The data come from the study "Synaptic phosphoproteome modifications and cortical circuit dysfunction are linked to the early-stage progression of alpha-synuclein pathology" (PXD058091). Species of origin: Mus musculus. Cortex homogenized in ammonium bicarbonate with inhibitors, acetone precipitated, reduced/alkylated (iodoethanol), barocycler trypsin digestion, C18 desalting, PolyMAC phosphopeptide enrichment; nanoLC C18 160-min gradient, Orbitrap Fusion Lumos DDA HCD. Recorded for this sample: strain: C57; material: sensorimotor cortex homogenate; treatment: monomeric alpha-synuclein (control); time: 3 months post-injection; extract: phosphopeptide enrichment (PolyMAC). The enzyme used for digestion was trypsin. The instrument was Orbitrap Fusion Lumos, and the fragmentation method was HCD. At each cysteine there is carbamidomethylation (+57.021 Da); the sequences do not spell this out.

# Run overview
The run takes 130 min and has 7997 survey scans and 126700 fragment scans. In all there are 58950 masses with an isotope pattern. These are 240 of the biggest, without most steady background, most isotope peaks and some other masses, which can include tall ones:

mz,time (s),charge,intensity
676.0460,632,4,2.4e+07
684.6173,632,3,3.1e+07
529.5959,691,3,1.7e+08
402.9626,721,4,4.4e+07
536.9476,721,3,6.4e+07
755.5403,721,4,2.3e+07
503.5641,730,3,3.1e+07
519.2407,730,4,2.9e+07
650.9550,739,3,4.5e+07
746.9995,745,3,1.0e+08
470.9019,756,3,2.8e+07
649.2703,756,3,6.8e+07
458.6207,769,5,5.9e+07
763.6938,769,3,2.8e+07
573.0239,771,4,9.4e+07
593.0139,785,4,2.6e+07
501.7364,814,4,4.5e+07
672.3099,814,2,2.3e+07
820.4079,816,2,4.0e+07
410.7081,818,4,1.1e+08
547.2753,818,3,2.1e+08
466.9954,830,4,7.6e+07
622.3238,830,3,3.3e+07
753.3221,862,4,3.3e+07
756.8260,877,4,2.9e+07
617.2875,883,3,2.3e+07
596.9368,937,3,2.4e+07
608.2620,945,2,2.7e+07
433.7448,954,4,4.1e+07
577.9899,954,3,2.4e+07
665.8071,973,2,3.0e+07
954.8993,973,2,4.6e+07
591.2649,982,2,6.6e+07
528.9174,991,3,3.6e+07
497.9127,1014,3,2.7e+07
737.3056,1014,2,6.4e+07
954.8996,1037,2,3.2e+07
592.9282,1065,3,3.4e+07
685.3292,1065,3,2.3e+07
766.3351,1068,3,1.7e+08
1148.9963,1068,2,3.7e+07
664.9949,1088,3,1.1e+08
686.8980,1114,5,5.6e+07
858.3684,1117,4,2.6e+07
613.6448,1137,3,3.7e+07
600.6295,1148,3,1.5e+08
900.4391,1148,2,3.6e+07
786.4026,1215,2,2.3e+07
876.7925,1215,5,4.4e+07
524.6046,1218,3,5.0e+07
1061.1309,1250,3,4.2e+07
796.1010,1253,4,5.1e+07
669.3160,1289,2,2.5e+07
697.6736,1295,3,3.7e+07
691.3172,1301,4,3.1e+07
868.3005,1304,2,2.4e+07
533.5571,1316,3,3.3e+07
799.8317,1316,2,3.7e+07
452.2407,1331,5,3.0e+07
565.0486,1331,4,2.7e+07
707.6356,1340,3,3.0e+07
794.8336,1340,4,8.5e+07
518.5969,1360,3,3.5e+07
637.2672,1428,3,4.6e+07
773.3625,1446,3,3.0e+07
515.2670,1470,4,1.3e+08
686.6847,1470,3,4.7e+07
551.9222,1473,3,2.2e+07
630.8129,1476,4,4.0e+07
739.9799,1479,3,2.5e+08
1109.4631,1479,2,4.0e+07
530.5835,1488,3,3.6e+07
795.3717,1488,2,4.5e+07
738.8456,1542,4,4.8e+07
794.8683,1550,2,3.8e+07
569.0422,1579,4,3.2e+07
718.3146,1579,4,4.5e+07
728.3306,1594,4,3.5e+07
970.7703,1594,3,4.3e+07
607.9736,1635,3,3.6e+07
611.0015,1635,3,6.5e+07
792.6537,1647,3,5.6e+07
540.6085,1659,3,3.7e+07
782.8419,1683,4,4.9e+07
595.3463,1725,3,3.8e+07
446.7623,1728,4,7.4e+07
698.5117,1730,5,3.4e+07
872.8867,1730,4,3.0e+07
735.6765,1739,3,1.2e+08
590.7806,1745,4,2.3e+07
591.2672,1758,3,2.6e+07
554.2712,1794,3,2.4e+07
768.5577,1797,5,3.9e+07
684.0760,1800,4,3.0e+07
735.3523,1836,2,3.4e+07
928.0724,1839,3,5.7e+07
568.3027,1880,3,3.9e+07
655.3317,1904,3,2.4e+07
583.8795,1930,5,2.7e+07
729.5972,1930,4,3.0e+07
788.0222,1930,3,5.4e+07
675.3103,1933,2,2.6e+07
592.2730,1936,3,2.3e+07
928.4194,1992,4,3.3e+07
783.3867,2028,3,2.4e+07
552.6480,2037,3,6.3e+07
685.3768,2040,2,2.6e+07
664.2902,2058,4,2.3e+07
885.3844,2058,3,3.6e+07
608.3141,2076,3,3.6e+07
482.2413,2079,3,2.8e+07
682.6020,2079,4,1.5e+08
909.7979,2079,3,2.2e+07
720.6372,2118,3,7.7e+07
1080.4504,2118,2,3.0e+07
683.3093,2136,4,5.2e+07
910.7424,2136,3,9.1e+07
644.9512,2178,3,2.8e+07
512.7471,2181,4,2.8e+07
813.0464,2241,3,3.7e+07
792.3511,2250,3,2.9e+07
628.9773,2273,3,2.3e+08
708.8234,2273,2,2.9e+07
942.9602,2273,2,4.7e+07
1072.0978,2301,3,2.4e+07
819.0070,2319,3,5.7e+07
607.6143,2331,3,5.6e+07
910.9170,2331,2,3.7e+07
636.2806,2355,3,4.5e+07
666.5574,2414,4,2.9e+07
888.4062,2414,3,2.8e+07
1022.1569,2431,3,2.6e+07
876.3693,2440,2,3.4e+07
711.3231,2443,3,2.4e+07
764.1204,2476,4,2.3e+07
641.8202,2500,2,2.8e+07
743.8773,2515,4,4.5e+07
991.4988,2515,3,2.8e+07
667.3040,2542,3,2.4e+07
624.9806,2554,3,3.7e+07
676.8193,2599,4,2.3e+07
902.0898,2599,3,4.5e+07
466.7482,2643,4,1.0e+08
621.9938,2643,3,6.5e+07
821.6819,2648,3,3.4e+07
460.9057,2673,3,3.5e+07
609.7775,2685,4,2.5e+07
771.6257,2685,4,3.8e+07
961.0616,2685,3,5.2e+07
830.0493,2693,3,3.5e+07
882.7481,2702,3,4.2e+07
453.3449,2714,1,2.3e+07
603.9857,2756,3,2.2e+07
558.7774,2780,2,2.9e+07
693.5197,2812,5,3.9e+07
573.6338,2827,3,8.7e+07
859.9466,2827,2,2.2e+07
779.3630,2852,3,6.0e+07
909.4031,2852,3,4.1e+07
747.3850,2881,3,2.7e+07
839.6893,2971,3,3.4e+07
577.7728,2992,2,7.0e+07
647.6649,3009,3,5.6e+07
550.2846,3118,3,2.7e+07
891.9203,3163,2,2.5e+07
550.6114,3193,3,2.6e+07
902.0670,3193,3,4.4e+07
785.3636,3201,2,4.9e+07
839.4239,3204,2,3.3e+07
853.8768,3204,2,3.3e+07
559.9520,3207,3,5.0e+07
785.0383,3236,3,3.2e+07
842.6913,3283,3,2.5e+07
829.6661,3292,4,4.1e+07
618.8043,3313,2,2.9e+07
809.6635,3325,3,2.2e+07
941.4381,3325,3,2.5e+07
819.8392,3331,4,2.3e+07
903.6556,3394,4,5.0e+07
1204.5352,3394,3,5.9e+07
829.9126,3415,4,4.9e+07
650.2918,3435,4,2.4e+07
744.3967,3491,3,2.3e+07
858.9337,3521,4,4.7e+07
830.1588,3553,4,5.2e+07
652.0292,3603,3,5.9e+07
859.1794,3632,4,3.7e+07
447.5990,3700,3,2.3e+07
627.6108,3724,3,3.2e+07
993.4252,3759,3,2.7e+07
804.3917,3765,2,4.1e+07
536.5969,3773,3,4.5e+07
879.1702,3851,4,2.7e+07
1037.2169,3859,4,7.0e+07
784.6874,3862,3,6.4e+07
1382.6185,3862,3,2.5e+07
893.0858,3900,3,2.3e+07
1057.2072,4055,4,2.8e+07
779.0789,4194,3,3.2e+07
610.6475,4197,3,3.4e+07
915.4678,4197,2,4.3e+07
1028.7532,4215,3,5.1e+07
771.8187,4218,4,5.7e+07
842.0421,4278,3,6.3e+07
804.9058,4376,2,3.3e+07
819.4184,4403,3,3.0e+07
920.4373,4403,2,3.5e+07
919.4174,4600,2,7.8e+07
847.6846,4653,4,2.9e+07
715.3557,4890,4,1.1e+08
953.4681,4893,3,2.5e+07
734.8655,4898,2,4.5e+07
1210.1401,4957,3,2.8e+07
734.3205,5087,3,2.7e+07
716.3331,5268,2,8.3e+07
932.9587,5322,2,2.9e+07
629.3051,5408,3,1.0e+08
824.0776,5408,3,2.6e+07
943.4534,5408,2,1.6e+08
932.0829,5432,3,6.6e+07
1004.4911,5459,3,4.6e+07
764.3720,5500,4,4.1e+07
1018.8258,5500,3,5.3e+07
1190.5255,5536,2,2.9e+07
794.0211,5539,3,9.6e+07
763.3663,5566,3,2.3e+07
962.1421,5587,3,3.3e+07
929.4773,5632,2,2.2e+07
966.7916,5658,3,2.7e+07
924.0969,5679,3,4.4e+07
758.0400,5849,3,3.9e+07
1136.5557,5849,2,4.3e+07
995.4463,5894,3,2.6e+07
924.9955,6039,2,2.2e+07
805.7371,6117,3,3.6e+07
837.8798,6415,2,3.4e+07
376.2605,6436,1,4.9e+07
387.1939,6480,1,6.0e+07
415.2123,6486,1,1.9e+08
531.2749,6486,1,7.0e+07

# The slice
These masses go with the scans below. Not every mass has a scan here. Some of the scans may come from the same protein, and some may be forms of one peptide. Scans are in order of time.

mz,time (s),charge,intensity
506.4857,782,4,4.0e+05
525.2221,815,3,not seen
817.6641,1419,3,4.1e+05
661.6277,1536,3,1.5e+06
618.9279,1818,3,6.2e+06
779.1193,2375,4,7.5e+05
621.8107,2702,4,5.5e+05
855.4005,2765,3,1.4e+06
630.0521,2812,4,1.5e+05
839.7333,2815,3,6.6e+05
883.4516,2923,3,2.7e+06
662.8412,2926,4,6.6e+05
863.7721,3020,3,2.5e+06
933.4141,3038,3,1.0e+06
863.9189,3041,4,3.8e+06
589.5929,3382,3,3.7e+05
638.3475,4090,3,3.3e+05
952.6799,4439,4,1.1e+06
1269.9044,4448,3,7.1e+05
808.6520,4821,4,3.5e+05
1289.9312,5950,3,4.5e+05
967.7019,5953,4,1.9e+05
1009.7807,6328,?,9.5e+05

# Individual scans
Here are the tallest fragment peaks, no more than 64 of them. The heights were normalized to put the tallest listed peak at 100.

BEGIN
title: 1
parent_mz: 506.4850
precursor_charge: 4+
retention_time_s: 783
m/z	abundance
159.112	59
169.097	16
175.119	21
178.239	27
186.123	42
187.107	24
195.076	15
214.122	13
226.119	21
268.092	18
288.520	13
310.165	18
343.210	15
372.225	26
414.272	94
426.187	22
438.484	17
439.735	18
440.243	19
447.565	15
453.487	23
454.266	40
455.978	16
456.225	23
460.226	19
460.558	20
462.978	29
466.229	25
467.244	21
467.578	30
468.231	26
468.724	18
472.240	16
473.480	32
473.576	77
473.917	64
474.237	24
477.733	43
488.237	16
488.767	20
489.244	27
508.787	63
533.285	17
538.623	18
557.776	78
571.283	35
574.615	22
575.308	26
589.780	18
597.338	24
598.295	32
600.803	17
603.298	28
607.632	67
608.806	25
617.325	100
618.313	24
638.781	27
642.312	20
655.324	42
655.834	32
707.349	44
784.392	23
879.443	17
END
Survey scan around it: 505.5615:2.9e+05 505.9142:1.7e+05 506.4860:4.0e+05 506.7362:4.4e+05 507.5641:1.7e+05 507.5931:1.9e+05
Best candidate: NVS[Phospho]ERKDHRPET[Phospho]PGIK, probability 0.90
Protein: PH and SEC7 domain-containing protein 3 (Psd3, Q2PFD7)
Peak annotations: 159.112 is y3++, 186.123 is a2+, 214.122 is b2+, 414.272 is y4+, 489.244 is y8++, 508.787 is y9-H3PO4++, 557.776 is y9++

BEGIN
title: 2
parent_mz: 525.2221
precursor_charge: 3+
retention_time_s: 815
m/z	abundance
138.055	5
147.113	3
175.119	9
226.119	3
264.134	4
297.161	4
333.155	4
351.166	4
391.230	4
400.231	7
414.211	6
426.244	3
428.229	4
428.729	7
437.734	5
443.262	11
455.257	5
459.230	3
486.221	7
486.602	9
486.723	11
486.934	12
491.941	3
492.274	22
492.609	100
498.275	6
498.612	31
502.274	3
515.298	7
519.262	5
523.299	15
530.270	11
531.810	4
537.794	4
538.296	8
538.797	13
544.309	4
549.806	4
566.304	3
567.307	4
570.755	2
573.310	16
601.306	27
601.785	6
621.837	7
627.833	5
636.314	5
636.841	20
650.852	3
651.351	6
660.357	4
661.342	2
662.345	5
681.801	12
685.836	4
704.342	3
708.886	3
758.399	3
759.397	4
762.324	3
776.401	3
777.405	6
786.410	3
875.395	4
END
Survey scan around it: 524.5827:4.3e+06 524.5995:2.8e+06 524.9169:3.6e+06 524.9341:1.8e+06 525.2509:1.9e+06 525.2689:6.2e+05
Best candidate: LCSRDS[Phospho]ACTPGAAK, probability 0.55 or LCS[Phospho]RDSACTPGAAK, probability 0.30 or LCSRDSACT[Phospho]PGAAK, probability 0.05
Same sequence; the site is what is uncertain.
Protein: Potassium/sodium hyperpolarization-activated cyclic nucleotide-gated channel 2 (Hcn2, O88703)
Peak annotations, taking the likeliest candidate: 147.113 is y1+, 333.155 is a3+, 443.262 is y5+, 544.309 is y6+, 601.785 is y12-H3PO4++, 681.801 is y13-H3PO4++, 704.342 is y7+

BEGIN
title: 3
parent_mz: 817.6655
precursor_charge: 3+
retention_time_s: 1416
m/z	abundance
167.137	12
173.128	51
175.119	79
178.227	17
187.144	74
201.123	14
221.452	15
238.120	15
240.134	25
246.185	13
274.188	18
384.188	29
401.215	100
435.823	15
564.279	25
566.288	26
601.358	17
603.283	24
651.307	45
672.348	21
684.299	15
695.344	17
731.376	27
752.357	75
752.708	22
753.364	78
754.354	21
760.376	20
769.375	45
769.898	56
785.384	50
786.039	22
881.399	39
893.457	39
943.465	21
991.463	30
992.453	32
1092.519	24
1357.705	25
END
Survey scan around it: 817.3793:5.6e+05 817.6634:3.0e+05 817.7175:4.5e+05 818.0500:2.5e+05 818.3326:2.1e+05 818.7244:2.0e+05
Best candidate: TLQKEADEEDS[Phospho]DEETSYPER, probability 0.55 or T[Phospho]LQKEADEEDSDEETSYPER, probability 0.35
Same sequence; the site is what is uncertain.
Protein: Mitochondrial transcription rescue factor 1 (Mtres1, Q9CQF4)
Peak annotations, taking the likeliest candidate: 175.119 is y1+, 187.144 is a2+, 384.188 is y3-NH3+, 401.215 is y3+, 564.279 is y4+, 651.307 is y5+, 752.357 is y6+, 769.375 is b7-NH3+, 881.399 is y7+

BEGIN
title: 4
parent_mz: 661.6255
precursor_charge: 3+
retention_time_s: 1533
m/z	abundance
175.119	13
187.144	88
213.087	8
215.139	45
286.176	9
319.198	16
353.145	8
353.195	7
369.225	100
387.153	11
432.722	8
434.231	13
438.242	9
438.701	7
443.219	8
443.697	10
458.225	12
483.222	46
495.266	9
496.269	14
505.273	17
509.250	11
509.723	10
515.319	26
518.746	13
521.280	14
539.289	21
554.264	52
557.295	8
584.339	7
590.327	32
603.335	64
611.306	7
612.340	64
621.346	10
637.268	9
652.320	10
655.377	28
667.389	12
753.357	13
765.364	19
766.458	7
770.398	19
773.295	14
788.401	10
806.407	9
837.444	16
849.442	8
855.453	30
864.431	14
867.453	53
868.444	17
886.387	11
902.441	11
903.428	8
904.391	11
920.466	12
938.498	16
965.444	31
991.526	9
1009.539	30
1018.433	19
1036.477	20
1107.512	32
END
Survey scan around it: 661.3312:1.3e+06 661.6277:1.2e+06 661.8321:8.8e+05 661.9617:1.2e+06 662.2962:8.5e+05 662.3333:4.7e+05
Best candidate: KSHSS[Phospho]PSLNPDAS[Phospho]PVTAK, probability 0.70 or KSHS[Phospho]SPSLNPDAS[Phospho]PVTAK, probability 0.25
Same sequence; the site is what is uncertain.
Protein: PH and SEC7 domain-containing protein 3 (Psd3, Q2PFD7)
Peak annotations, taking the likeliest candidate: 319.198 is y3+, 353.195 is b3+, 387.153 is b7-H2O++, 434.231 is y9-H3PO4++, 443.697 is b8-H2O++, 483.222 is y9++, 509.250 is b5-H3PO4+, 509.723 is b9++, 515.319 is y5+, 584.339 is y6-H3PO4+, 655.377 is y7-H3PO4+, 753.357 is y7+, 773.295 is b7-H2O+, 867.453 is y9-H3PO4+, 886.387 is b8-H2O+, 904.391 is b8+, 920.466 is b9-H3PO4+, 965.444 is y9+, 1018.433 is b9+

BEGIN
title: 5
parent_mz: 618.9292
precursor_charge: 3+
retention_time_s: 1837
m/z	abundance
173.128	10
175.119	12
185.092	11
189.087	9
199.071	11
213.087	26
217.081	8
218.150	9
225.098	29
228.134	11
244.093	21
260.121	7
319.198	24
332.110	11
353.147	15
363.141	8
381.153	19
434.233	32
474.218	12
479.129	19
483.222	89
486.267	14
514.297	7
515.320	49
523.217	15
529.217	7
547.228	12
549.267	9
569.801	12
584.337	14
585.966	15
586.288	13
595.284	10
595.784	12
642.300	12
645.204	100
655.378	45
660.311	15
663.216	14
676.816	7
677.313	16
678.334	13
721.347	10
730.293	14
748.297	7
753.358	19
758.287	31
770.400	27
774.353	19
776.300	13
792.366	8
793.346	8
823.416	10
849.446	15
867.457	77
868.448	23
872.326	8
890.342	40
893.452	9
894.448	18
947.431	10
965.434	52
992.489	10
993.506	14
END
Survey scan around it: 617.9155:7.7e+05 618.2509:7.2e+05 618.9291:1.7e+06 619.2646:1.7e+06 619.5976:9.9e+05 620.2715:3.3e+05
Best candidate: SHSS[Phospho]PSLNPDAS[Phospho]PVTAK, probability 0.80 or SHS[Phospho]SPSLNPDAS[Phospho]PVTAK, probability 0.15
Same sequence; the site is what is uncertain.
Protein: PH and SEC7 domain-containing protein 3 (Psd3, Q2PFD7)
Peak annotations, taking the likeliest candidate: 185.092 is PS internal, 213.087 is PD internal, 218.150 is y2+, 225.098 is b2+, 228.134 is LN internal, 319.198 is y3+, 332.110 is b6++, 381.153 is b4-H3PO4+, 434.233 is y9-H3PO4++, 474.218 is y9-H2O++, 479.129 is b4+, 483.222 is y9++, 515.320 is y5+, 584.337 is y6-H3PO4+, 645.204 is b6-H2O+, 655.378 is y7-H3PO4+, 663.216 is b6+, 753.358 is y7+, 758.287 is b7-H2O+, 770.400 is y8-H3PO4+, 776.300 is b7+, 792.366 is b8-H3PO4+, 867.457 is y9-H3PO4+, 872.326 is b8-H2O+, 890.342 is b8+, 947.431 is y9-H2O+, 965.434 is y9+

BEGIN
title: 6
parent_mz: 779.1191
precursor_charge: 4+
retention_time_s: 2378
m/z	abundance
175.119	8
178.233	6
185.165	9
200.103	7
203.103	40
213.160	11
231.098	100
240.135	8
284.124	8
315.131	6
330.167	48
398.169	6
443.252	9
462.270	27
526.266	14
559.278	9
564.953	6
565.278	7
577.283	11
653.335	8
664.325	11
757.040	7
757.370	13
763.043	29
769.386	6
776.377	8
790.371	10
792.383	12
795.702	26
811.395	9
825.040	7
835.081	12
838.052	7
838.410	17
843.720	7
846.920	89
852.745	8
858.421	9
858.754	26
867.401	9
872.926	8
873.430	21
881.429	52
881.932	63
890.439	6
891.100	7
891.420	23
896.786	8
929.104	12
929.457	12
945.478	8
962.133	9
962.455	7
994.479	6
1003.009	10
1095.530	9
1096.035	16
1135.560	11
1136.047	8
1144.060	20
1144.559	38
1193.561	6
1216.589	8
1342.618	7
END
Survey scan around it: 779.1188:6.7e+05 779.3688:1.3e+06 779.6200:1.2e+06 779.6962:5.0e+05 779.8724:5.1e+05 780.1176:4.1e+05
Best candidate: TEVLAAGSPGENKS[Phospho]PPRPCGLNHSDSLSR, probability 0.99
Protein: Metal transporter CNNM2 (Cnnm2, Q3TWN3)
Peak annotations: 175.119 is y1+, 185.165 is VL-CO internal, 200.103 is AAG internal, 203.103 is a2+, 213.160 is VL internal, 231.098 is b2+, 284.124 is PGE internal, 330.167 is b3+, 398.169 is PGEN internal, 443.252 is b4+, 462.270 is y4+, 526.266 is PGENK internal, 559.278 is y5-H2O+, 564.953 is y15+++, 664.325 is y6+, 795.702 is y21+++, 838.410 is y15-NH3++, 843.720 is y23+++, 846.920 is y15++, 867.401 is y24+++, 881.429 is y16-H3PO4++, 881.932 is y16-H3PO4++ isotope, 945.478 is y17-H3PO4++, 994.479 is y17++, 1095.530 is y20-H3PO4++, 1096.035 is y20-H3PO4++ isotope, 1144.060 is y21-H3PO4++, 1144.559 is y21-H3PO4++ isotope, 1216.589 is b23-H2O++, 1342.618 is y12+

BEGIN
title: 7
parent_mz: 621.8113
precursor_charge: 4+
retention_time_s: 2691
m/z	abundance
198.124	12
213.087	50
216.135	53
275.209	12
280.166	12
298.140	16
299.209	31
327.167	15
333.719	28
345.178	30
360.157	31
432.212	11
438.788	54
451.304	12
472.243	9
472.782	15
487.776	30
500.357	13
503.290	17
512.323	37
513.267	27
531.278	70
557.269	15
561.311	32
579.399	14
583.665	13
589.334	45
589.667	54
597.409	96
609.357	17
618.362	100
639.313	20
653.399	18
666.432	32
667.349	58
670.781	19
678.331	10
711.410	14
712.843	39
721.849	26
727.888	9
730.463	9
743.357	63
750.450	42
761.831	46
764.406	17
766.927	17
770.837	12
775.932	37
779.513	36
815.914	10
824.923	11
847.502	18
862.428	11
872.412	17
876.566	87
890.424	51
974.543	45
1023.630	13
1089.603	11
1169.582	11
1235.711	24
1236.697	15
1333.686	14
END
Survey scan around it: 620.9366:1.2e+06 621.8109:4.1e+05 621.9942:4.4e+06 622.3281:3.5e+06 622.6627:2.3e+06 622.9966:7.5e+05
Best candidate: TGIRTDS[Phospho]REDEISPPPPNPVVK, probability 0.35 or TGIRT[Phospho]DSREDEISPPPPNPVVK, probability 0.35 or T[Phospho]GIRTDSREDEISPPPPNPVVK, probability 0.20
Same sequence; the site is what is uncertain.
Protein: cAMP-dependent protein kinase type I-alpha regulatory subunit (Prkar1a, Q9DBC7)
Peak annotations, taking the likeliest candidate: 472.782 is y9++, 557.269 is b10-H3PO4++, 653.399 is y6+, 670.781 is b11++, 678.331 is b12-H3PO4++, 721.849 is b13-H3PO4++, 750.450 is y7+, 761.831 is b13-H2O++, 770.837 is b13++, 847.502 is y8+

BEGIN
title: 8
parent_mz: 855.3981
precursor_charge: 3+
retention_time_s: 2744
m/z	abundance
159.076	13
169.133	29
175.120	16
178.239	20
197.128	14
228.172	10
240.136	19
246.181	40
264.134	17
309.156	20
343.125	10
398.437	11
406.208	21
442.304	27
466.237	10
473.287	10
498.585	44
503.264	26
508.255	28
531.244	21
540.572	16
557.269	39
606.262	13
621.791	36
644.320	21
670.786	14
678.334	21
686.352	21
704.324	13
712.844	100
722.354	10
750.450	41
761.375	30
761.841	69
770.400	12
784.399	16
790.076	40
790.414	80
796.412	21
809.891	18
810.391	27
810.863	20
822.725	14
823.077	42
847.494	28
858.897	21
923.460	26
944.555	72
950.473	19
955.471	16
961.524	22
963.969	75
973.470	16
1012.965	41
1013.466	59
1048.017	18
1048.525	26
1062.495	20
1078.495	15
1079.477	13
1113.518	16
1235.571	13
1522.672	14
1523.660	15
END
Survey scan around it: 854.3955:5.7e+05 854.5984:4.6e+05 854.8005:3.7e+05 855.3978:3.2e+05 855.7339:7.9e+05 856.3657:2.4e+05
Best candidate: TGIRT[Phospho]DSREDEIS[Phospho]PPPPNPVVK, probability 0.40 or TGIRTDS[Phospho]REDEIS[Phospho]PPPPNPVVK, probability 0.40 or T[Phospho]GIRTDSREDEIS[Phospho]PPPPNPVVK, probability 0.10
Same sequence; the site is what is uncertain.
Protein: cAMP-dependent protein kinase type I-alpha regulatory subunit (Prkar1a, Q9DBC7)
Peak annotations, taking the likeliest candidate: 159.076 is b2+, 228.172 is y2-H2O+, 246.181 is y2+, 309.156 is PPN internal, 406.208 is PPPN internal, 442.304 is y4+, 503.264 is PPPPN internal, 557.269 is b10-H3PO4++, 606.262 is b10++, 621.791 is b11-H3PO4++, 670.786 is b11++, 678.334 is b12-H3PO4++, 750.450 is y7+, 761.841 is b13-H3PO4++, 847.494 is y8+, 858.897 is b15-H3PO4++, 944.555 is y9+, 1012.965 is b18-H3PO4++, 1013.466 is b18-H3PO4++ isotope, 1113.518 is b10-H3PO4+, 1522.672 is b13-H3PO4+

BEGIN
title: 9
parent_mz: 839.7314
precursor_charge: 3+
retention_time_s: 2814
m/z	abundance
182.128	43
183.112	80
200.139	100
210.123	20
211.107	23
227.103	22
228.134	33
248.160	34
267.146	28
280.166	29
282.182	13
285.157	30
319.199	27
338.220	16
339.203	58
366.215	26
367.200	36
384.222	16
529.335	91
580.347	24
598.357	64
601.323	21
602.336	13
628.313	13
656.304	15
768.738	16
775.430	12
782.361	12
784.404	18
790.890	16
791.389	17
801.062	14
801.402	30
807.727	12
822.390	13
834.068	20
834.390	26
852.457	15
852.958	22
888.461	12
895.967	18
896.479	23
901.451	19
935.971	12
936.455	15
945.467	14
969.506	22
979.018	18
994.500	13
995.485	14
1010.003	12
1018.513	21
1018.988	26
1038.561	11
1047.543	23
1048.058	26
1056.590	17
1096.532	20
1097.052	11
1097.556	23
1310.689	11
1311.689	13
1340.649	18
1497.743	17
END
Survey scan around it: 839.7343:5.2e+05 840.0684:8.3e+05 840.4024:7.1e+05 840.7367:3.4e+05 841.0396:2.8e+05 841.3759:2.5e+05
Best candidate: QVGVFSPARS[Phospho]PGTEEAKS[Phospho]PLATK, probability 0.85
Protein: [F-actin]-monooxygenase MICAL3 (Mical3, Q8CJ19)
Peak annotations: 200.139 is a2+, 210.123 is b2-H2O+, 211.107 is b2-NH3+, 228.134 is b2+, 248.160 is y2+, 267.146 is b3-H2O+, 282.182 is PLA internal, 285.157 is b3+, 319.199 is y3+, 366.215 is b4-H2O+, 367.200 is b4-NH3+, 384.222 is b4+, 529.335 is y5+, 598.357 is y6-H3PO4+, 656.304 is y12++, 834.068 is precursor-NH3+++, 901.451 is y17-H3PO4++, 1018.513 is y19-H3PO4++, 1096.532 is y21-H3PO4++, 1310.689 is y13-H3PO4+, 1311.689 is y13-H3PO4+ isotope

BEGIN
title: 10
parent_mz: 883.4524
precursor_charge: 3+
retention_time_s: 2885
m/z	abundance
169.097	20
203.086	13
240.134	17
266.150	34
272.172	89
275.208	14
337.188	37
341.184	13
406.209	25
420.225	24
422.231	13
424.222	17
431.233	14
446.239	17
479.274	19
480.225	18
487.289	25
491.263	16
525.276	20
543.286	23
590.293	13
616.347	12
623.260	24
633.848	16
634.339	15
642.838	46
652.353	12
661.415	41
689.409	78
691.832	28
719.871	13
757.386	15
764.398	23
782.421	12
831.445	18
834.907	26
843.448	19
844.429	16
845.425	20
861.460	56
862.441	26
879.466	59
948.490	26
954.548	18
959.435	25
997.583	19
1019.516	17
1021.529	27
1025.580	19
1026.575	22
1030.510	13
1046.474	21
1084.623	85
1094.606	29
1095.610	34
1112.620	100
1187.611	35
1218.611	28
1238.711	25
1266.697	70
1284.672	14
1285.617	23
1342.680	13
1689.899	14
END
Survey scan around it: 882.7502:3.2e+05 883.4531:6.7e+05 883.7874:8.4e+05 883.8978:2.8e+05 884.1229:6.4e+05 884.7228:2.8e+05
Best candidate: RAPPGPLPPAASPGPPAASPPAAPSS[Phospho]PR, probability 0.85 or RAPPGPLPPAASPGPPAASPPAAPS[Phospho]SPR, probability 0.05
Same sequence; the site is what is uncertain.
Protein: Potassium/sodium hyperpolarization-activated cyclic nucleotide-gated channel 2 (Hcn2, O88703)
Peak annotations, taking the likeliest candidate: 169.097 is AP internal, 240.134 is PAA internal, 266.150 is APP internal, 272.172 is y2+, 337.188 is PPAA internal, 420.225 is PGPPA internal, 424.222 is PPAAS internal, 431.233 is y9-H3PO4++, 479.274 is b5+, 480.225 is y9++, 491.263 is PGPPAA internal, 525.276 is y5-H3PO4+, 623.260 is y5+, 633.848 is b14++, 642.838 is y14-H3PO4++, 661.415 is a7+, 689.409 is b7+, 691.832 is y14++, 719.871 is y16-H3PO4++, 764.398 is y8-H3PO4+, 861.460 is y9-H3PO4+, 948.490 is y10-H3PO4+, 954.548 is b10+, 959.435 is y9+, 1019.516 is y11-H3PO4+, 1025.580 is b11+, 1026.575 is b11+ isotope, 1046.474 is y10+, 1084.623 is a12+, 1094.606 is b12-H2O+, 1095.610 is b12-NH3+, 1112.620 is b12+, 1187.611 is y13-H3PO4+, 1266.697 is b14+, 1284.672 is y14-H3PO4+, 1285.617 is y13+, 1689.899 is b19+

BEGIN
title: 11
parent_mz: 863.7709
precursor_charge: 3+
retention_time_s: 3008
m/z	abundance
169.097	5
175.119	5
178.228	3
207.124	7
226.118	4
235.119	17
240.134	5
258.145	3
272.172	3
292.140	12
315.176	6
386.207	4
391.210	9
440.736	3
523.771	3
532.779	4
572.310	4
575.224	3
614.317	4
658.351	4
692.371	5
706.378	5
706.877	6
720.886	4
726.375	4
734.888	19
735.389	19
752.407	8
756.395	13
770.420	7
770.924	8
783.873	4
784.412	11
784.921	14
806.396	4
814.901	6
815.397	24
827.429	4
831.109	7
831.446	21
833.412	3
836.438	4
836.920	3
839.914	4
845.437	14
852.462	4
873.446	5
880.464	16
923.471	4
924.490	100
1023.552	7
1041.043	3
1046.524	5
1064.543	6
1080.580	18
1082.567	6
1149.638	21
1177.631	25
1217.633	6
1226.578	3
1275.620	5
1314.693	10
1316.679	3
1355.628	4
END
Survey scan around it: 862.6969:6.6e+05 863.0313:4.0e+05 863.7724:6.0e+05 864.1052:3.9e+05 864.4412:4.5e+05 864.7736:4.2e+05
Best candidate: ASRPLSAS[Phospho]QPSLPHGVPAPSPAASAR, probability 0.50 or ASRPLS[Phospho]ASQPSLPHGVPAPSPAASAR, probability 0.30 or ASRPLSASQPS[Phospho]LPHGVPAPSPAASAR, probability 0.15
Same sequence; the site is what is uncertain.
Protein: Potassium/sodium hyperpolarization-activated cyclic nucleotide-gated channel 2 (Hcn2, O88703)
Peak annotations, taking the likeliest candidate: 169.097 is PA internal, 175.119 is y1+, 207.124 is PH-CO internal, 226.118 is QP internal, 235.119 is PH internal, 240.134 is PAA internal, 292.140 is PHG internal, 315.176 is b3+, 386.207 is y4-H2O+, 391.210 is PHGV internal, 440.736 is b9-H3PO4++, 532.779 is b11-H3PO4++, 572.310 is y6+, 706.378 is b14-H3PO4++, 706.877 is b14-H3PO4++ isotope, 734.888 is b15-H3PO4++, 735.389 is b15-H3PO4++ isotope, 752.407 is b8-H3PO4+, 756.395 is y8+, 783.873 is b15++, 784.412 is b16-H3PO4++, 827.429 is y9+, 831.109 is precursor-H3PO4+++, 833.412 is b16++, 880.464 is b9-H3PO4+, 924.490 is y10+, 1023.552 is y11+, 1064.543 is b11-H3PO4+, 1080.580 is y12+, 1177.631 is b12-H3PO4+, 1217.633 is y13+, 1275.620 is b12+, 1314.693 is y14+, 1355.628 is b13-NH3+

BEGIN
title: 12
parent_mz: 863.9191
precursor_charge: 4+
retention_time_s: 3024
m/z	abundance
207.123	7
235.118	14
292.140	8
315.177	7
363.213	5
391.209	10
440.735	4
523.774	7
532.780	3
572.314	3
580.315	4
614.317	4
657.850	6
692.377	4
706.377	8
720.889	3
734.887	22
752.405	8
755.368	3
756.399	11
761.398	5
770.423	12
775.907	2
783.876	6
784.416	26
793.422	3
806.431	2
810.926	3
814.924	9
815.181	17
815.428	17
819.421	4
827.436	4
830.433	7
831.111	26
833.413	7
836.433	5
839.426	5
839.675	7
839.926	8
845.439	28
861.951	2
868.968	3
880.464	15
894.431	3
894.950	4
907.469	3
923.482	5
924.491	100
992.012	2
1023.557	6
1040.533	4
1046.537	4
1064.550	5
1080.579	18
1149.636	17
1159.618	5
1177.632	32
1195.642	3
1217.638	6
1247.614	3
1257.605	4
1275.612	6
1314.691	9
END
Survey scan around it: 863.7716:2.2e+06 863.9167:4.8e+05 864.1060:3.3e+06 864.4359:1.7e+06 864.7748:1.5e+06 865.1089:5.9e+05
Best candidate: ASRPLSAS[Phospho]QPSLPHGVPAPSPAASARPASSST[Phospho]PR, probability 0.10 or ASRPLS[Phospho]ASQPSLPHGVPAPSPAASARPASSST[Phospho]PR, probability 0.10 or ASRPLSAS[Phospho]QPSLPHGVPAPS[Phospho]PAASARPASSSTPR, probability 0.10 or ASRPLS[Phospho]ASQPSLPHGVPAPS[Phospho]PAASARPASSSTPR, probability 0.05
Same sequence; the site is what is uncertain.
Protein: Potassium/sodium hyperpolarization-activated cyclic nucleotide-gated channel 2 (Hcn2, O88703), if the peptide is right
Peak annotations, taking the likeliest candidate: 292.140 is PHG internal, 315.177 is b3+, 391.209 is PHGV internal, 440.735 is b9-H3PO4++, 532.780 is b11-H3PO4++, 706.377 is b14-H3PO4++, 734.887 is b15-H3PO4++, 752.405 is b8-H3PO4+, 755.368 is b14++, 761.398 is y16-H3PO4++, 783.876 is b15++, 784.416 is b16-H3PO4++, 833.413 is b16++, 839.426 is precursor-H3PO4++++, 839.675 is precursor-H3PO4++++ isotope, 839.926 is precursor-H3PO4++++ 2nd isotope, 845.439 is y18-H3PO4++, 880.464 is b9-H3PO4+, 894.431 is y18++, 923.482 is y20-H3PO4++, 992.012 is y21-H3PO4++, 1040.533 is y22-H3PO4++, 1064.550 is b11-H3PO4+, 1177.632 is b12-H3PO4+, 1247.614 is a12+, 1257.605 is b12-H2O+, 1275.612 is b12+

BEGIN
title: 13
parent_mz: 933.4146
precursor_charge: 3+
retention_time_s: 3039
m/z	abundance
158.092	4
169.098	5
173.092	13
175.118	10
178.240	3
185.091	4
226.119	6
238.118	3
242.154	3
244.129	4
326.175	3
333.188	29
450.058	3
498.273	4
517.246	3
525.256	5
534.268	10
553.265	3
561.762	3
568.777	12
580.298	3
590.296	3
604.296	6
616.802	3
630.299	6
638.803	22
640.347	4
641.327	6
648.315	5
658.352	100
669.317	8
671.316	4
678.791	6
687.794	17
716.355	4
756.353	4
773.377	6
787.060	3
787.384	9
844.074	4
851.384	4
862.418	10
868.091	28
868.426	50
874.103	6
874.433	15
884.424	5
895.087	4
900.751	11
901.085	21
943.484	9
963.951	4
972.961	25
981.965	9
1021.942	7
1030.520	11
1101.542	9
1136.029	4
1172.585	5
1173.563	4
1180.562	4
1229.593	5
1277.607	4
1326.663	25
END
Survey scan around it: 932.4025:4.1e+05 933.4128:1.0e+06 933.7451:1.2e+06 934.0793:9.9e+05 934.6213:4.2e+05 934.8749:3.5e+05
Best candidate: TAAPS[Phospho]PDRRDSAS[Phospho]PGAASGLDPLDSAR, probability 0.65 or TAAPSPDRRDS[Phospho]AS[Phospho]PGAASGLDPLDSAR, probability 0.30
Same sequence; the site is what is uncertain.
Protein: Potassium/sodium hyperpolarization-activated cyclic nucleotide-gated channel 2 (Hcn2, O88703)
Peak annotations, taking the likeliest candidate: 158.092 is y1-NH3+, 169.098 is AP internal, 173.092 is b2+, 175.118 is y1+, 226.119 is b3-H2O+, 244.129 is b3+, 333.188 is y3+, 525.256 is b10-H3PO4++, 568.777 is b11-H3PO4++, 604.296 is b12-H3PO4++, 640.347 is y6-H2O+, 641.327 is y6-NH3+, 658.352 is y6+, 687.794 is b13-H3PO4++, 756.353 is y7-NH3+, 773.377 is y7+, 900.751 is precursor-H3PO4+++, 901.085 is precursor-H3PO4+++ isotope, 943.484 is y9+, 1021.942 is b21-H3PO4++, 1030.520 is y10+, 1101.542 is y11+, 1172.585 is y12+, 1326.663 is y14+

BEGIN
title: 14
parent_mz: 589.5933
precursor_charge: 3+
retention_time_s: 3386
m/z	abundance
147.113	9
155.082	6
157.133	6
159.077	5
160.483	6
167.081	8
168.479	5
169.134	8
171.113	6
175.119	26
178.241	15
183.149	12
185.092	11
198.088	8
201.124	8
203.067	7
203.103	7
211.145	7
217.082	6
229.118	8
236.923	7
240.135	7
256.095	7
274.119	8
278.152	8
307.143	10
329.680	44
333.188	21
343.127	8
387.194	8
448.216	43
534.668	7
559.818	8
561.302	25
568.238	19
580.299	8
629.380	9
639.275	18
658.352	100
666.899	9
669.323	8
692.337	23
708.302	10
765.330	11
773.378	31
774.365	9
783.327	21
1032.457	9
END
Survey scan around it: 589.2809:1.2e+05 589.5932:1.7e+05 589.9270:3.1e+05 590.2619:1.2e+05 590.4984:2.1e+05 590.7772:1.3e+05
Best candidate: DSAS[Phospho]PGAASGLDPLDSAR, probability 0.90
Protein: Potassium/sodium hyperpolarization-activated cyclic nucleotide-gated channel 2 (Hcn2, O88703)
Peak annotations: 155.082 is PG internal, 159.077 is SA internal, 171.113 is GL internal, 175.119 is y1+, 183.149 is PL-CO internal, 201.124 is LD-CO internal, 203.067 is b2+, 211.145 is PL internal, 229.118 is LD internal, 256.095 is b3-H2O+, 329.680 is y6++, 333.188 is y3+, 343.127 is b4-H3PO4+, 387.194 is y7++, 448.216 is y4+, 561.302 is y5+, 568.238 is b7-H3PO4+, 639.275 is b8-H3PO4+, 658.352 is y6+, 773.378 is y7+, 783.327 is b10-H3PO4+

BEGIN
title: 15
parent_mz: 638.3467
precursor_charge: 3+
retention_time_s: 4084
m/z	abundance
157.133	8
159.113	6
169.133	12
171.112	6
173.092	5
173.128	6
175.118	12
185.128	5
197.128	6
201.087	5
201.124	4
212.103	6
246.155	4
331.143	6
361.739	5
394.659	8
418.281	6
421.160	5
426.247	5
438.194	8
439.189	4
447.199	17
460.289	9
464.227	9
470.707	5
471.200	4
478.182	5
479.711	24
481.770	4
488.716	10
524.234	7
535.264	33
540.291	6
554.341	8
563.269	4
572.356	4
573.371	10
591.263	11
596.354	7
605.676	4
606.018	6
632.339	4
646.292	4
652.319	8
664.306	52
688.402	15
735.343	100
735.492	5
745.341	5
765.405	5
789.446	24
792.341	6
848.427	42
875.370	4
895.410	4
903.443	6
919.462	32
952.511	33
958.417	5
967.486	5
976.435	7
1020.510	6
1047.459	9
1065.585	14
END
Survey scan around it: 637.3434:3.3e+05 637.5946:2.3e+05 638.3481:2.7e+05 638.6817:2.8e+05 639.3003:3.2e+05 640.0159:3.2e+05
Best candidate: S[Phospho]RSLKPVLYTDLVVSR, probability 0.70 or SRS[Phospho]LKPVLYTDLVVSR, probability 0.30
Same sequence; the site is what is uncertain.
Protein: Isoform 2 of PH and SEC7 domain-containing protein 1 (Psd, Q5DTT2-2)
Peak annotations, taking the likeliest candidate: 175.118 is y1+, 426.247 is b4-H3PO4+, 460.289 is y4+, 554.341 is b5-H3PO4+, 573.371 is y5+, 632.339 is precursor-H2O+++, 652.319 is b5+, 688.402 is y6+, 789.446 is y7+, 848.427 is b7+, 952.511 is y8+, 1065.585 is y9+

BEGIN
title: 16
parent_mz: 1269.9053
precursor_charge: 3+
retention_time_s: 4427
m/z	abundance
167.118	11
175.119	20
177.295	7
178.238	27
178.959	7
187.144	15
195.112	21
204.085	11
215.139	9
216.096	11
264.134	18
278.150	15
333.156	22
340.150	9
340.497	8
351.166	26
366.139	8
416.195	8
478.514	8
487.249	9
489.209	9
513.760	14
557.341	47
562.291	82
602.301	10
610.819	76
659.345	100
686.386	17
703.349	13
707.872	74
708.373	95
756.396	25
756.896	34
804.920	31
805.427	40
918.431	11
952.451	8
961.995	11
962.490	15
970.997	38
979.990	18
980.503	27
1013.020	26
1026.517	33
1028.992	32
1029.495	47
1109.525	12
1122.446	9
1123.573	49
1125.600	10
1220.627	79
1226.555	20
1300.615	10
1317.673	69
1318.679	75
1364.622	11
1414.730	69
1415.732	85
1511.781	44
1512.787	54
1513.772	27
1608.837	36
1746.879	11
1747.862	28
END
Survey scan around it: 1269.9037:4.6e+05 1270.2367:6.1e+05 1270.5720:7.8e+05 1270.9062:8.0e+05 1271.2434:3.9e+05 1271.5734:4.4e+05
Best candidate: TLGSQS[Phospho]FNTSDSTMLTPPSS[Phospho]PPPPPPPNEEPATLR, probability 0.20 or TLGSQSFNTSDSTMLT[Phospho]PPSS[Phospho]PPPPPPPNEEPATLR, probability 0.15 or TLGSQSFNTS[Phospho]DSTMLTPPSS[Phospho]PPPPPPPNEEPATLR, probability 0.10 or TLGSQSFNTSDS[Phospho]TMLTPPSS[Phospho]PPPPPPPNEEPATLR, probability 0.10
Same sequence; the site is what is uncertain.
Protein: [F-actin]-monooxygenase MICAL3 (Mical3, Q8CJ19), if the peptide is right
Peak annotations, taking the likeliest candidate: 167.118 is PP-CO internal, 175.119 is y1+, 187.144 is a2+, 195.112 is PP internal, 215.139 is b2+, 216.096 is SQ internal, 487.249 is b5+, 513.760 is y9++, 557.341 is y5+, 562.291 is y10++, 602.301 is y11-NH3++, 610.819 is y11++, 659.345 is y12++, 686.386 is y6+, 703.349 is b7-H3PO4+, 707.872 is y13++, 708.373 is y13++ isotope, 756.396 is y14++, 756.896 is y14++ isotope, 804.920 is y15++, 805.427 is y15++ isotope, 918.431 is b9-H3PO4+, 979.990 is y19-H3PO4++, 1026.517 is y9+, 1028.992 is y19++, 1029.495 is y19++ isotope, 1123.573 is y10+, 1220.627 is y11+, 1317.673 is y12+, 1318.679 is y12+ isotope, 1414.730 is y13+, 1415.732 is y13+ isotope, 1511.781 is y14+, 1512.787 is y14+ isotope, 1608.837 is y15+

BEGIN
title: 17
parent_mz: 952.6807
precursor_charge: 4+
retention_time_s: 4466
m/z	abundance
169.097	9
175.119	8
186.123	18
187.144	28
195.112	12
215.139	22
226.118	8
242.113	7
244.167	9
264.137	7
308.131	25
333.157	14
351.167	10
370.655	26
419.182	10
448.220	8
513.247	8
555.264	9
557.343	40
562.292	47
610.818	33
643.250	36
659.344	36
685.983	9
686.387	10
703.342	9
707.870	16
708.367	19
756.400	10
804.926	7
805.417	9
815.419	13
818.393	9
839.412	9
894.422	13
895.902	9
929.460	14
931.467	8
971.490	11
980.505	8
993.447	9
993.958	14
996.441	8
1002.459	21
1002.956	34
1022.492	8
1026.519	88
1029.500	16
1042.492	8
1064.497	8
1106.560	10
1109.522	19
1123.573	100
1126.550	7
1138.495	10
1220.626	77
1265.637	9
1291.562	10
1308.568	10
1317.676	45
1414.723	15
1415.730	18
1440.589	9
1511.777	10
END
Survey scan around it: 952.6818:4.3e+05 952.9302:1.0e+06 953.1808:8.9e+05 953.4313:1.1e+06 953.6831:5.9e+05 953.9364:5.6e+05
Best candidate: TLGSQSFNTSDSTMLT[Phospho]PPSS[Phospho]PPPPPPPNEEPATLR, probability 0.35 or TLGSQSFNTSDSTMLT[Phospho]PPS[Phospho]SPPPPPPPNEEPATLR, probability 0.10 or TLGSQSFNTSDS[Phospho]TMLTPPSS[Phospho]PPPPPPPNEEPATLR, probability 0.05
Same sequence; the site is what is uncertain.
Protein: [F-actin]-monooxygenase MICAL3 (Mical3, Q8CJ19), if the peptide is right
Peak annotations, taking the likeliest candidate: 169.097 is PA internal, 175.119 is y1+, 186.123 is y3-H2O++, 187.144 is a2+, 195.112 is PP internal, 215.139 is b2+, 244.167 is a3+, 557.343 is y5+, 562.292 is y10++, 610.818 is y11++, 643.250 is PPSS[Phospho]PP internal, 659.344 is y12++, 686.387 is y6+, 703.342 is b7-H2O+, 707.870 is y13++, 708.367 is y13++ isotope, 756.400 is y14++, 804.926 is y15++, 815.419 is y7+, 929.460 is y8+, 931.467 is y18-H3PO4++, 1026.519 is y9+, 1106.560 is y10-NH3+, 1123.573 is y10+, 1138.495 is b11+, 1220.626 is y11+, 1308.568 is b13-H2O+, 1317.676 is y12+, 1414.723 is y13+, 1415.730 is y13+ isotope, 1440.589 is b14-NH3+, 1511.777 is y14+

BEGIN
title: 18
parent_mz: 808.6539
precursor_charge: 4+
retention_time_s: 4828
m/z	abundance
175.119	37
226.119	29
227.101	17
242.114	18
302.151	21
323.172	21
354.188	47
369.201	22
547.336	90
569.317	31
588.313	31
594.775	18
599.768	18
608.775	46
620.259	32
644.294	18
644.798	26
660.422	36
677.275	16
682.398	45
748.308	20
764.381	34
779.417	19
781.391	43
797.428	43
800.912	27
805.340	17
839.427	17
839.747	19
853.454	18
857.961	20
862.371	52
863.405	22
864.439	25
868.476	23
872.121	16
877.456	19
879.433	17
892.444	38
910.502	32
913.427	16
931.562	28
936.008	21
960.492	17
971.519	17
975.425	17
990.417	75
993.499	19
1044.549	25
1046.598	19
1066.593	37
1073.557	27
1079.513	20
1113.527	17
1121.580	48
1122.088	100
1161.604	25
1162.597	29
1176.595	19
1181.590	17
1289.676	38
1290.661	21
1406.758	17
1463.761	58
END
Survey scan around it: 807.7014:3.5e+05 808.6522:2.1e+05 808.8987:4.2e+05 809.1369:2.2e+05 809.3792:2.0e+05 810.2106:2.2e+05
Best candidate: RAGS[Phospho]PAGAGGQPGFAGVLHGPQDGVIDLTVGHR, probability 0.99
Protein: Sine oculis-binding protein homolog (Sobp, Q0P5V2)
Peak annotations: 175.119 is y1+, 226.119 is QP internal, 302.151 is PGF internal, 354.188 is b4-H3PO4+, 369.201 is y3+, 569.317 is y5+, 620.259 is b6+, 677.275 is b7+, 682.398 is y6+, 748.308 is b8+, 764.381 is b10-H3PO4+, 779.417 is y7-H2O+, 797.428 is y7+, 800.912 is y15++, 805.340 is b9+, 862.371 is b10+, 864.439 is b20-H3PO4++, 892.444 is b11-H3PO4+, 910.502 is y8+, 913.427 is b20++, 990.417 is b11+, 1044.549 is y20++, 1066.593 is y10+, 1121.580 is y22++, 1122.088 is y22++ isotope, 1176.595 is y23-H2O++, 1406.758 is y13+, 1463.761 is y14+

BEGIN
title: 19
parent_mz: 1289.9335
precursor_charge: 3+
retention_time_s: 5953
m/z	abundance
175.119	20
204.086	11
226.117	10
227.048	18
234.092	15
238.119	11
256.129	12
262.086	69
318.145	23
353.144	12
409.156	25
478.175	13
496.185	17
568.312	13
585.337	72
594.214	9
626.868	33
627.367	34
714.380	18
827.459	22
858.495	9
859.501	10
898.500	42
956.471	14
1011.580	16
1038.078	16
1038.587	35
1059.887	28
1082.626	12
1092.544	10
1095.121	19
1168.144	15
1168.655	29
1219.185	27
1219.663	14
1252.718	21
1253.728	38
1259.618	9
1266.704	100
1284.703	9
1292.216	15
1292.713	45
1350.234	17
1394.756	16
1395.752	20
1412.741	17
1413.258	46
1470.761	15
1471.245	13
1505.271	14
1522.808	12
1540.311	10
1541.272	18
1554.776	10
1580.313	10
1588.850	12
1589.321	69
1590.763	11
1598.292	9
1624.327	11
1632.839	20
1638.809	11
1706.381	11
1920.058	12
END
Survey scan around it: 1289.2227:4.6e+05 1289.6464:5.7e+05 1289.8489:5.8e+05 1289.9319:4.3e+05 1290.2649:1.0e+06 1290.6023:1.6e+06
Best candidate: TCFS[Phospho]PASDGS[Phospho]DFTFLRPLSVQQPSALALEPEALR, probability 0.55 or TCFSPAS[Phospho]DGS[Phospho]DFTFLRPLSVQQPSALALEPEALR, probability 0.30 or TCFS[Phospho]PAS[Phospho]DGSDFTFLRPLSVQQPSALALEPEALR, probability 0.15
Same sequence; the site is what is uncertain.
Protein: Protocadherin gamma-C5 (Pcdhgc5, Q91XW9)
Peak annotations, taking the likeliest candidate: 175.119 is y1+, 234.092 is a2+, 238.119 is PAS-H2O internal, 256.129 is PAS internal, 262.086 is b2+, 409.156 is b3+, 478.175 is b4-H3PO4+, 568.312 is y5-NH3+, 585.337 is y5+, 714.380 is y6+, 827.459 is y7+, 898.500 is y8+, 1011.580 is y9+, 1038.078 is y19++, 1038.587 is y19++ isotope, 1082.626 is y10+, 1168.144 is y21++, 1168.655 is y21++ isotope, 1266.704 is y12+, 1292.216 is y23++, 1394.756 is y13+, 1395.752 is y13+ isotope, 1412.741 is y26-H3PO4++, 1522.808 is y14+, 1598.292 is y29++

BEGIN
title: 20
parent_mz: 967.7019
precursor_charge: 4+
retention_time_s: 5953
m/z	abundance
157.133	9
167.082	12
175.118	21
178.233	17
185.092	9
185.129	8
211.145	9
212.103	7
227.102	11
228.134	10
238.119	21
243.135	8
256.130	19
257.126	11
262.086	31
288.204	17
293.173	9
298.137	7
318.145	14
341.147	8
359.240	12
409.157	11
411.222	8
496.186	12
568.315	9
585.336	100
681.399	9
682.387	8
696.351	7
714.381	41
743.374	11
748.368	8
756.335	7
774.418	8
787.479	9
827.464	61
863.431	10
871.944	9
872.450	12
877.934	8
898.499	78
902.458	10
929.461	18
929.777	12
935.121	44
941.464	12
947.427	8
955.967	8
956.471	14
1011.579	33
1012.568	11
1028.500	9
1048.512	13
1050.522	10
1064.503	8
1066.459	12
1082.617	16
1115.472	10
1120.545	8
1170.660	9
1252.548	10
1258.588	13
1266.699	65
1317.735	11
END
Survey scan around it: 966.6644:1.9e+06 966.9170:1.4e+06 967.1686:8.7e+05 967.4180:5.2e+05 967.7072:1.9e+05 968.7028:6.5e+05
Best candidate: TCFSPAS[Phospho]DGS[Phospho]DFTFLRPLSVQQPSALALEPEALR, probability 0.20 or TCFSPAS[Phospho]DGSDFTFLRPLS[Phospho]VQQPSALALEPEALR, probability 0.15 or TCFSPASDGS[Phospho]DFTFLRPLS[Phospho]VQQPSALALEPEALR, probability 0.10 or TCFSPAS[Phospho]DGSDFT[Phospho]FLRPLSVQQPSALALEPEALR, probability 0.10
Same sequence; the site is what is uncertain.
Protein: Protocadherin gamma-C5 (Pcdhgc5, Q91XW9), if the peptide is right
Peak annotations, taking the likeliest candidate: 157.133 is AL-CO internal, 167.082 is SP-H2O internal, 175.118 is y1+, 185.092 is SP internal, 185.129 is AL internal, 211.145 is PL internal, 227.102 is EP internal, 228.134 is VQ internal, 238.119 is SPA-H2O internal, 243.135 is LE internal, 256.130 is SPA internal, 257.126 is QQ internal, 262.086 is b2+, 288.204 is y2+, 293.173 is y5++, 298.137 is PEA internal, 359.240 is y3+, 409.157 is b3+, 411.222 is ALEP internal, 496.186 is b4+, 568.315 is y5-NH3+, 585.336 is y5+, 714.381 is y6+, 827.464 is y7+, 898.499 is y8+, 1011.579 is y9+, 1082.617 is y10+, 1252.548 is b22-H3PO4++, 1266.699 is y12+

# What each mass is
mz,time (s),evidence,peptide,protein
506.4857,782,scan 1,NVS[Phospho]ERKDHRPET[Phospho]PGIK,Psd3
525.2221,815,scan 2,LCSRDS[Phospho]ACTPGAAK (site uncertain),Hcn2
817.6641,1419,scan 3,TLQKEADEEDS[Phospho]DEETSYPER (site uncertain),Mtres1
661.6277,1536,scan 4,KSHSS[Phospho]PSLNPDAS[Phospho]PVTAK (site uncertain),Psd3
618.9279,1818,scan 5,SHSS[Phospho]PSLNPDAS[Phospho]PVTAK (site uncertain),Psd3
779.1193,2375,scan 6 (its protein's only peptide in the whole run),TEVLAAGSPGENKS[Phospho]PPRPCGLNHSDSLSR,Cnnm2 (rests on one peptide)
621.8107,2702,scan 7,TGIRTDS[Phospho]REDEISPPPPNPVVK (site uncertain),Prkar1a
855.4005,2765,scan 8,TGIRT[Phospho]DSREDEIS[Phospho]PPPPNPVVK (site uncertain),Prkar1a
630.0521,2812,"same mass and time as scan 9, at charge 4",QVGVFSPARS[Phospho]PGTEEAKS[Phospho]PLATK,Mical3
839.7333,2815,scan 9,QVGVFSPARS[Phospho]PGTEEAKS[Phospho]PLATK,Mical3
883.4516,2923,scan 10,RAPPGPLPPAASPGPPAASPPAAPSS[Phospho]PR (site uncertain),Hcn2
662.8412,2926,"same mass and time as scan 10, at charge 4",RAPPGPLPPAASPGPPAASPPAAPSS[Phospho]PR (site uncertain),Hcn2
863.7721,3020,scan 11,ASRPLSAS[Phospho]QPSLPHGVPAPSPAASAR (site uncertain),Hcn2
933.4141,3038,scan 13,TAAPS[Phospho]PDRRDSAS[Phospho]PGAASGLDPLDSAR (site uncertain),Hcn2
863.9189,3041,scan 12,ASRPLSAS[Phospho]QPSLPHGVPAPSPAASARPASSST[Phospho]PR (only a guess),"Hcn2, if the peptide is right"
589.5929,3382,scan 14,DSAS[Phospho]PGAASGLDPLDSAR,Hcn2
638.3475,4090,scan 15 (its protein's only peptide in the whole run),S[Phospho]RSLKPVLYTDLVVSR (site uncertain),Psd (rests on one peptide)
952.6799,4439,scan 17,TLGSQSFNTSDSTMLT[Phospho]PPSS[Phospho]PPPPPPPNEEPATLR (only a guess),"Mical3, if the peptide is right"
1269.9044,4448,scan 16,TLGSQS[Phospho]FNTSDSTMLTPPSS[Phospho]PPPPPPPNEEPATLR (only a guess),"Mical3, if the peptide is right"
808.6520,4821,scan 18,RAGS[Phospho]PAGAGGQPGFAGVLHGPQDGVIDLTVGHR,Sobp
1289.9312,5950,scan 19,TCFS[Phospho]PASDGS[Phospho]DFTFLRPLSVQQPSALALEPEALR (site uncertain),Pcdhgc5
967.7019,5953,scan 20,TCFSPAS[Phospho]DGS[Phospho]DFTFLRPLSVQQPSALALEPEALR (only a guess),"Pcdhgc5, if the peptide is right"
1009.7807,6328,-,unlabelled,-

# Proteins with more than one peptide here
- Scans 1, 4 and 5: 3 peptides of PH and SEC7 domain-containing protein 3 (Psd3, Q2PFD7). These scans cover residues 997-1014 and 1018-1033 of its 1037 residues.
- Scans 2, 10, 11, 13 and 14: 5 peptides of Potassium/sodium hyperpolarization-activated cyclic nucleotide-gated channel 2 (Hcn2, O88703). These scans cover residues 62-75, 732-759, 788-813 and 830-856 of its 863 residues. Scan 12 may belong here too.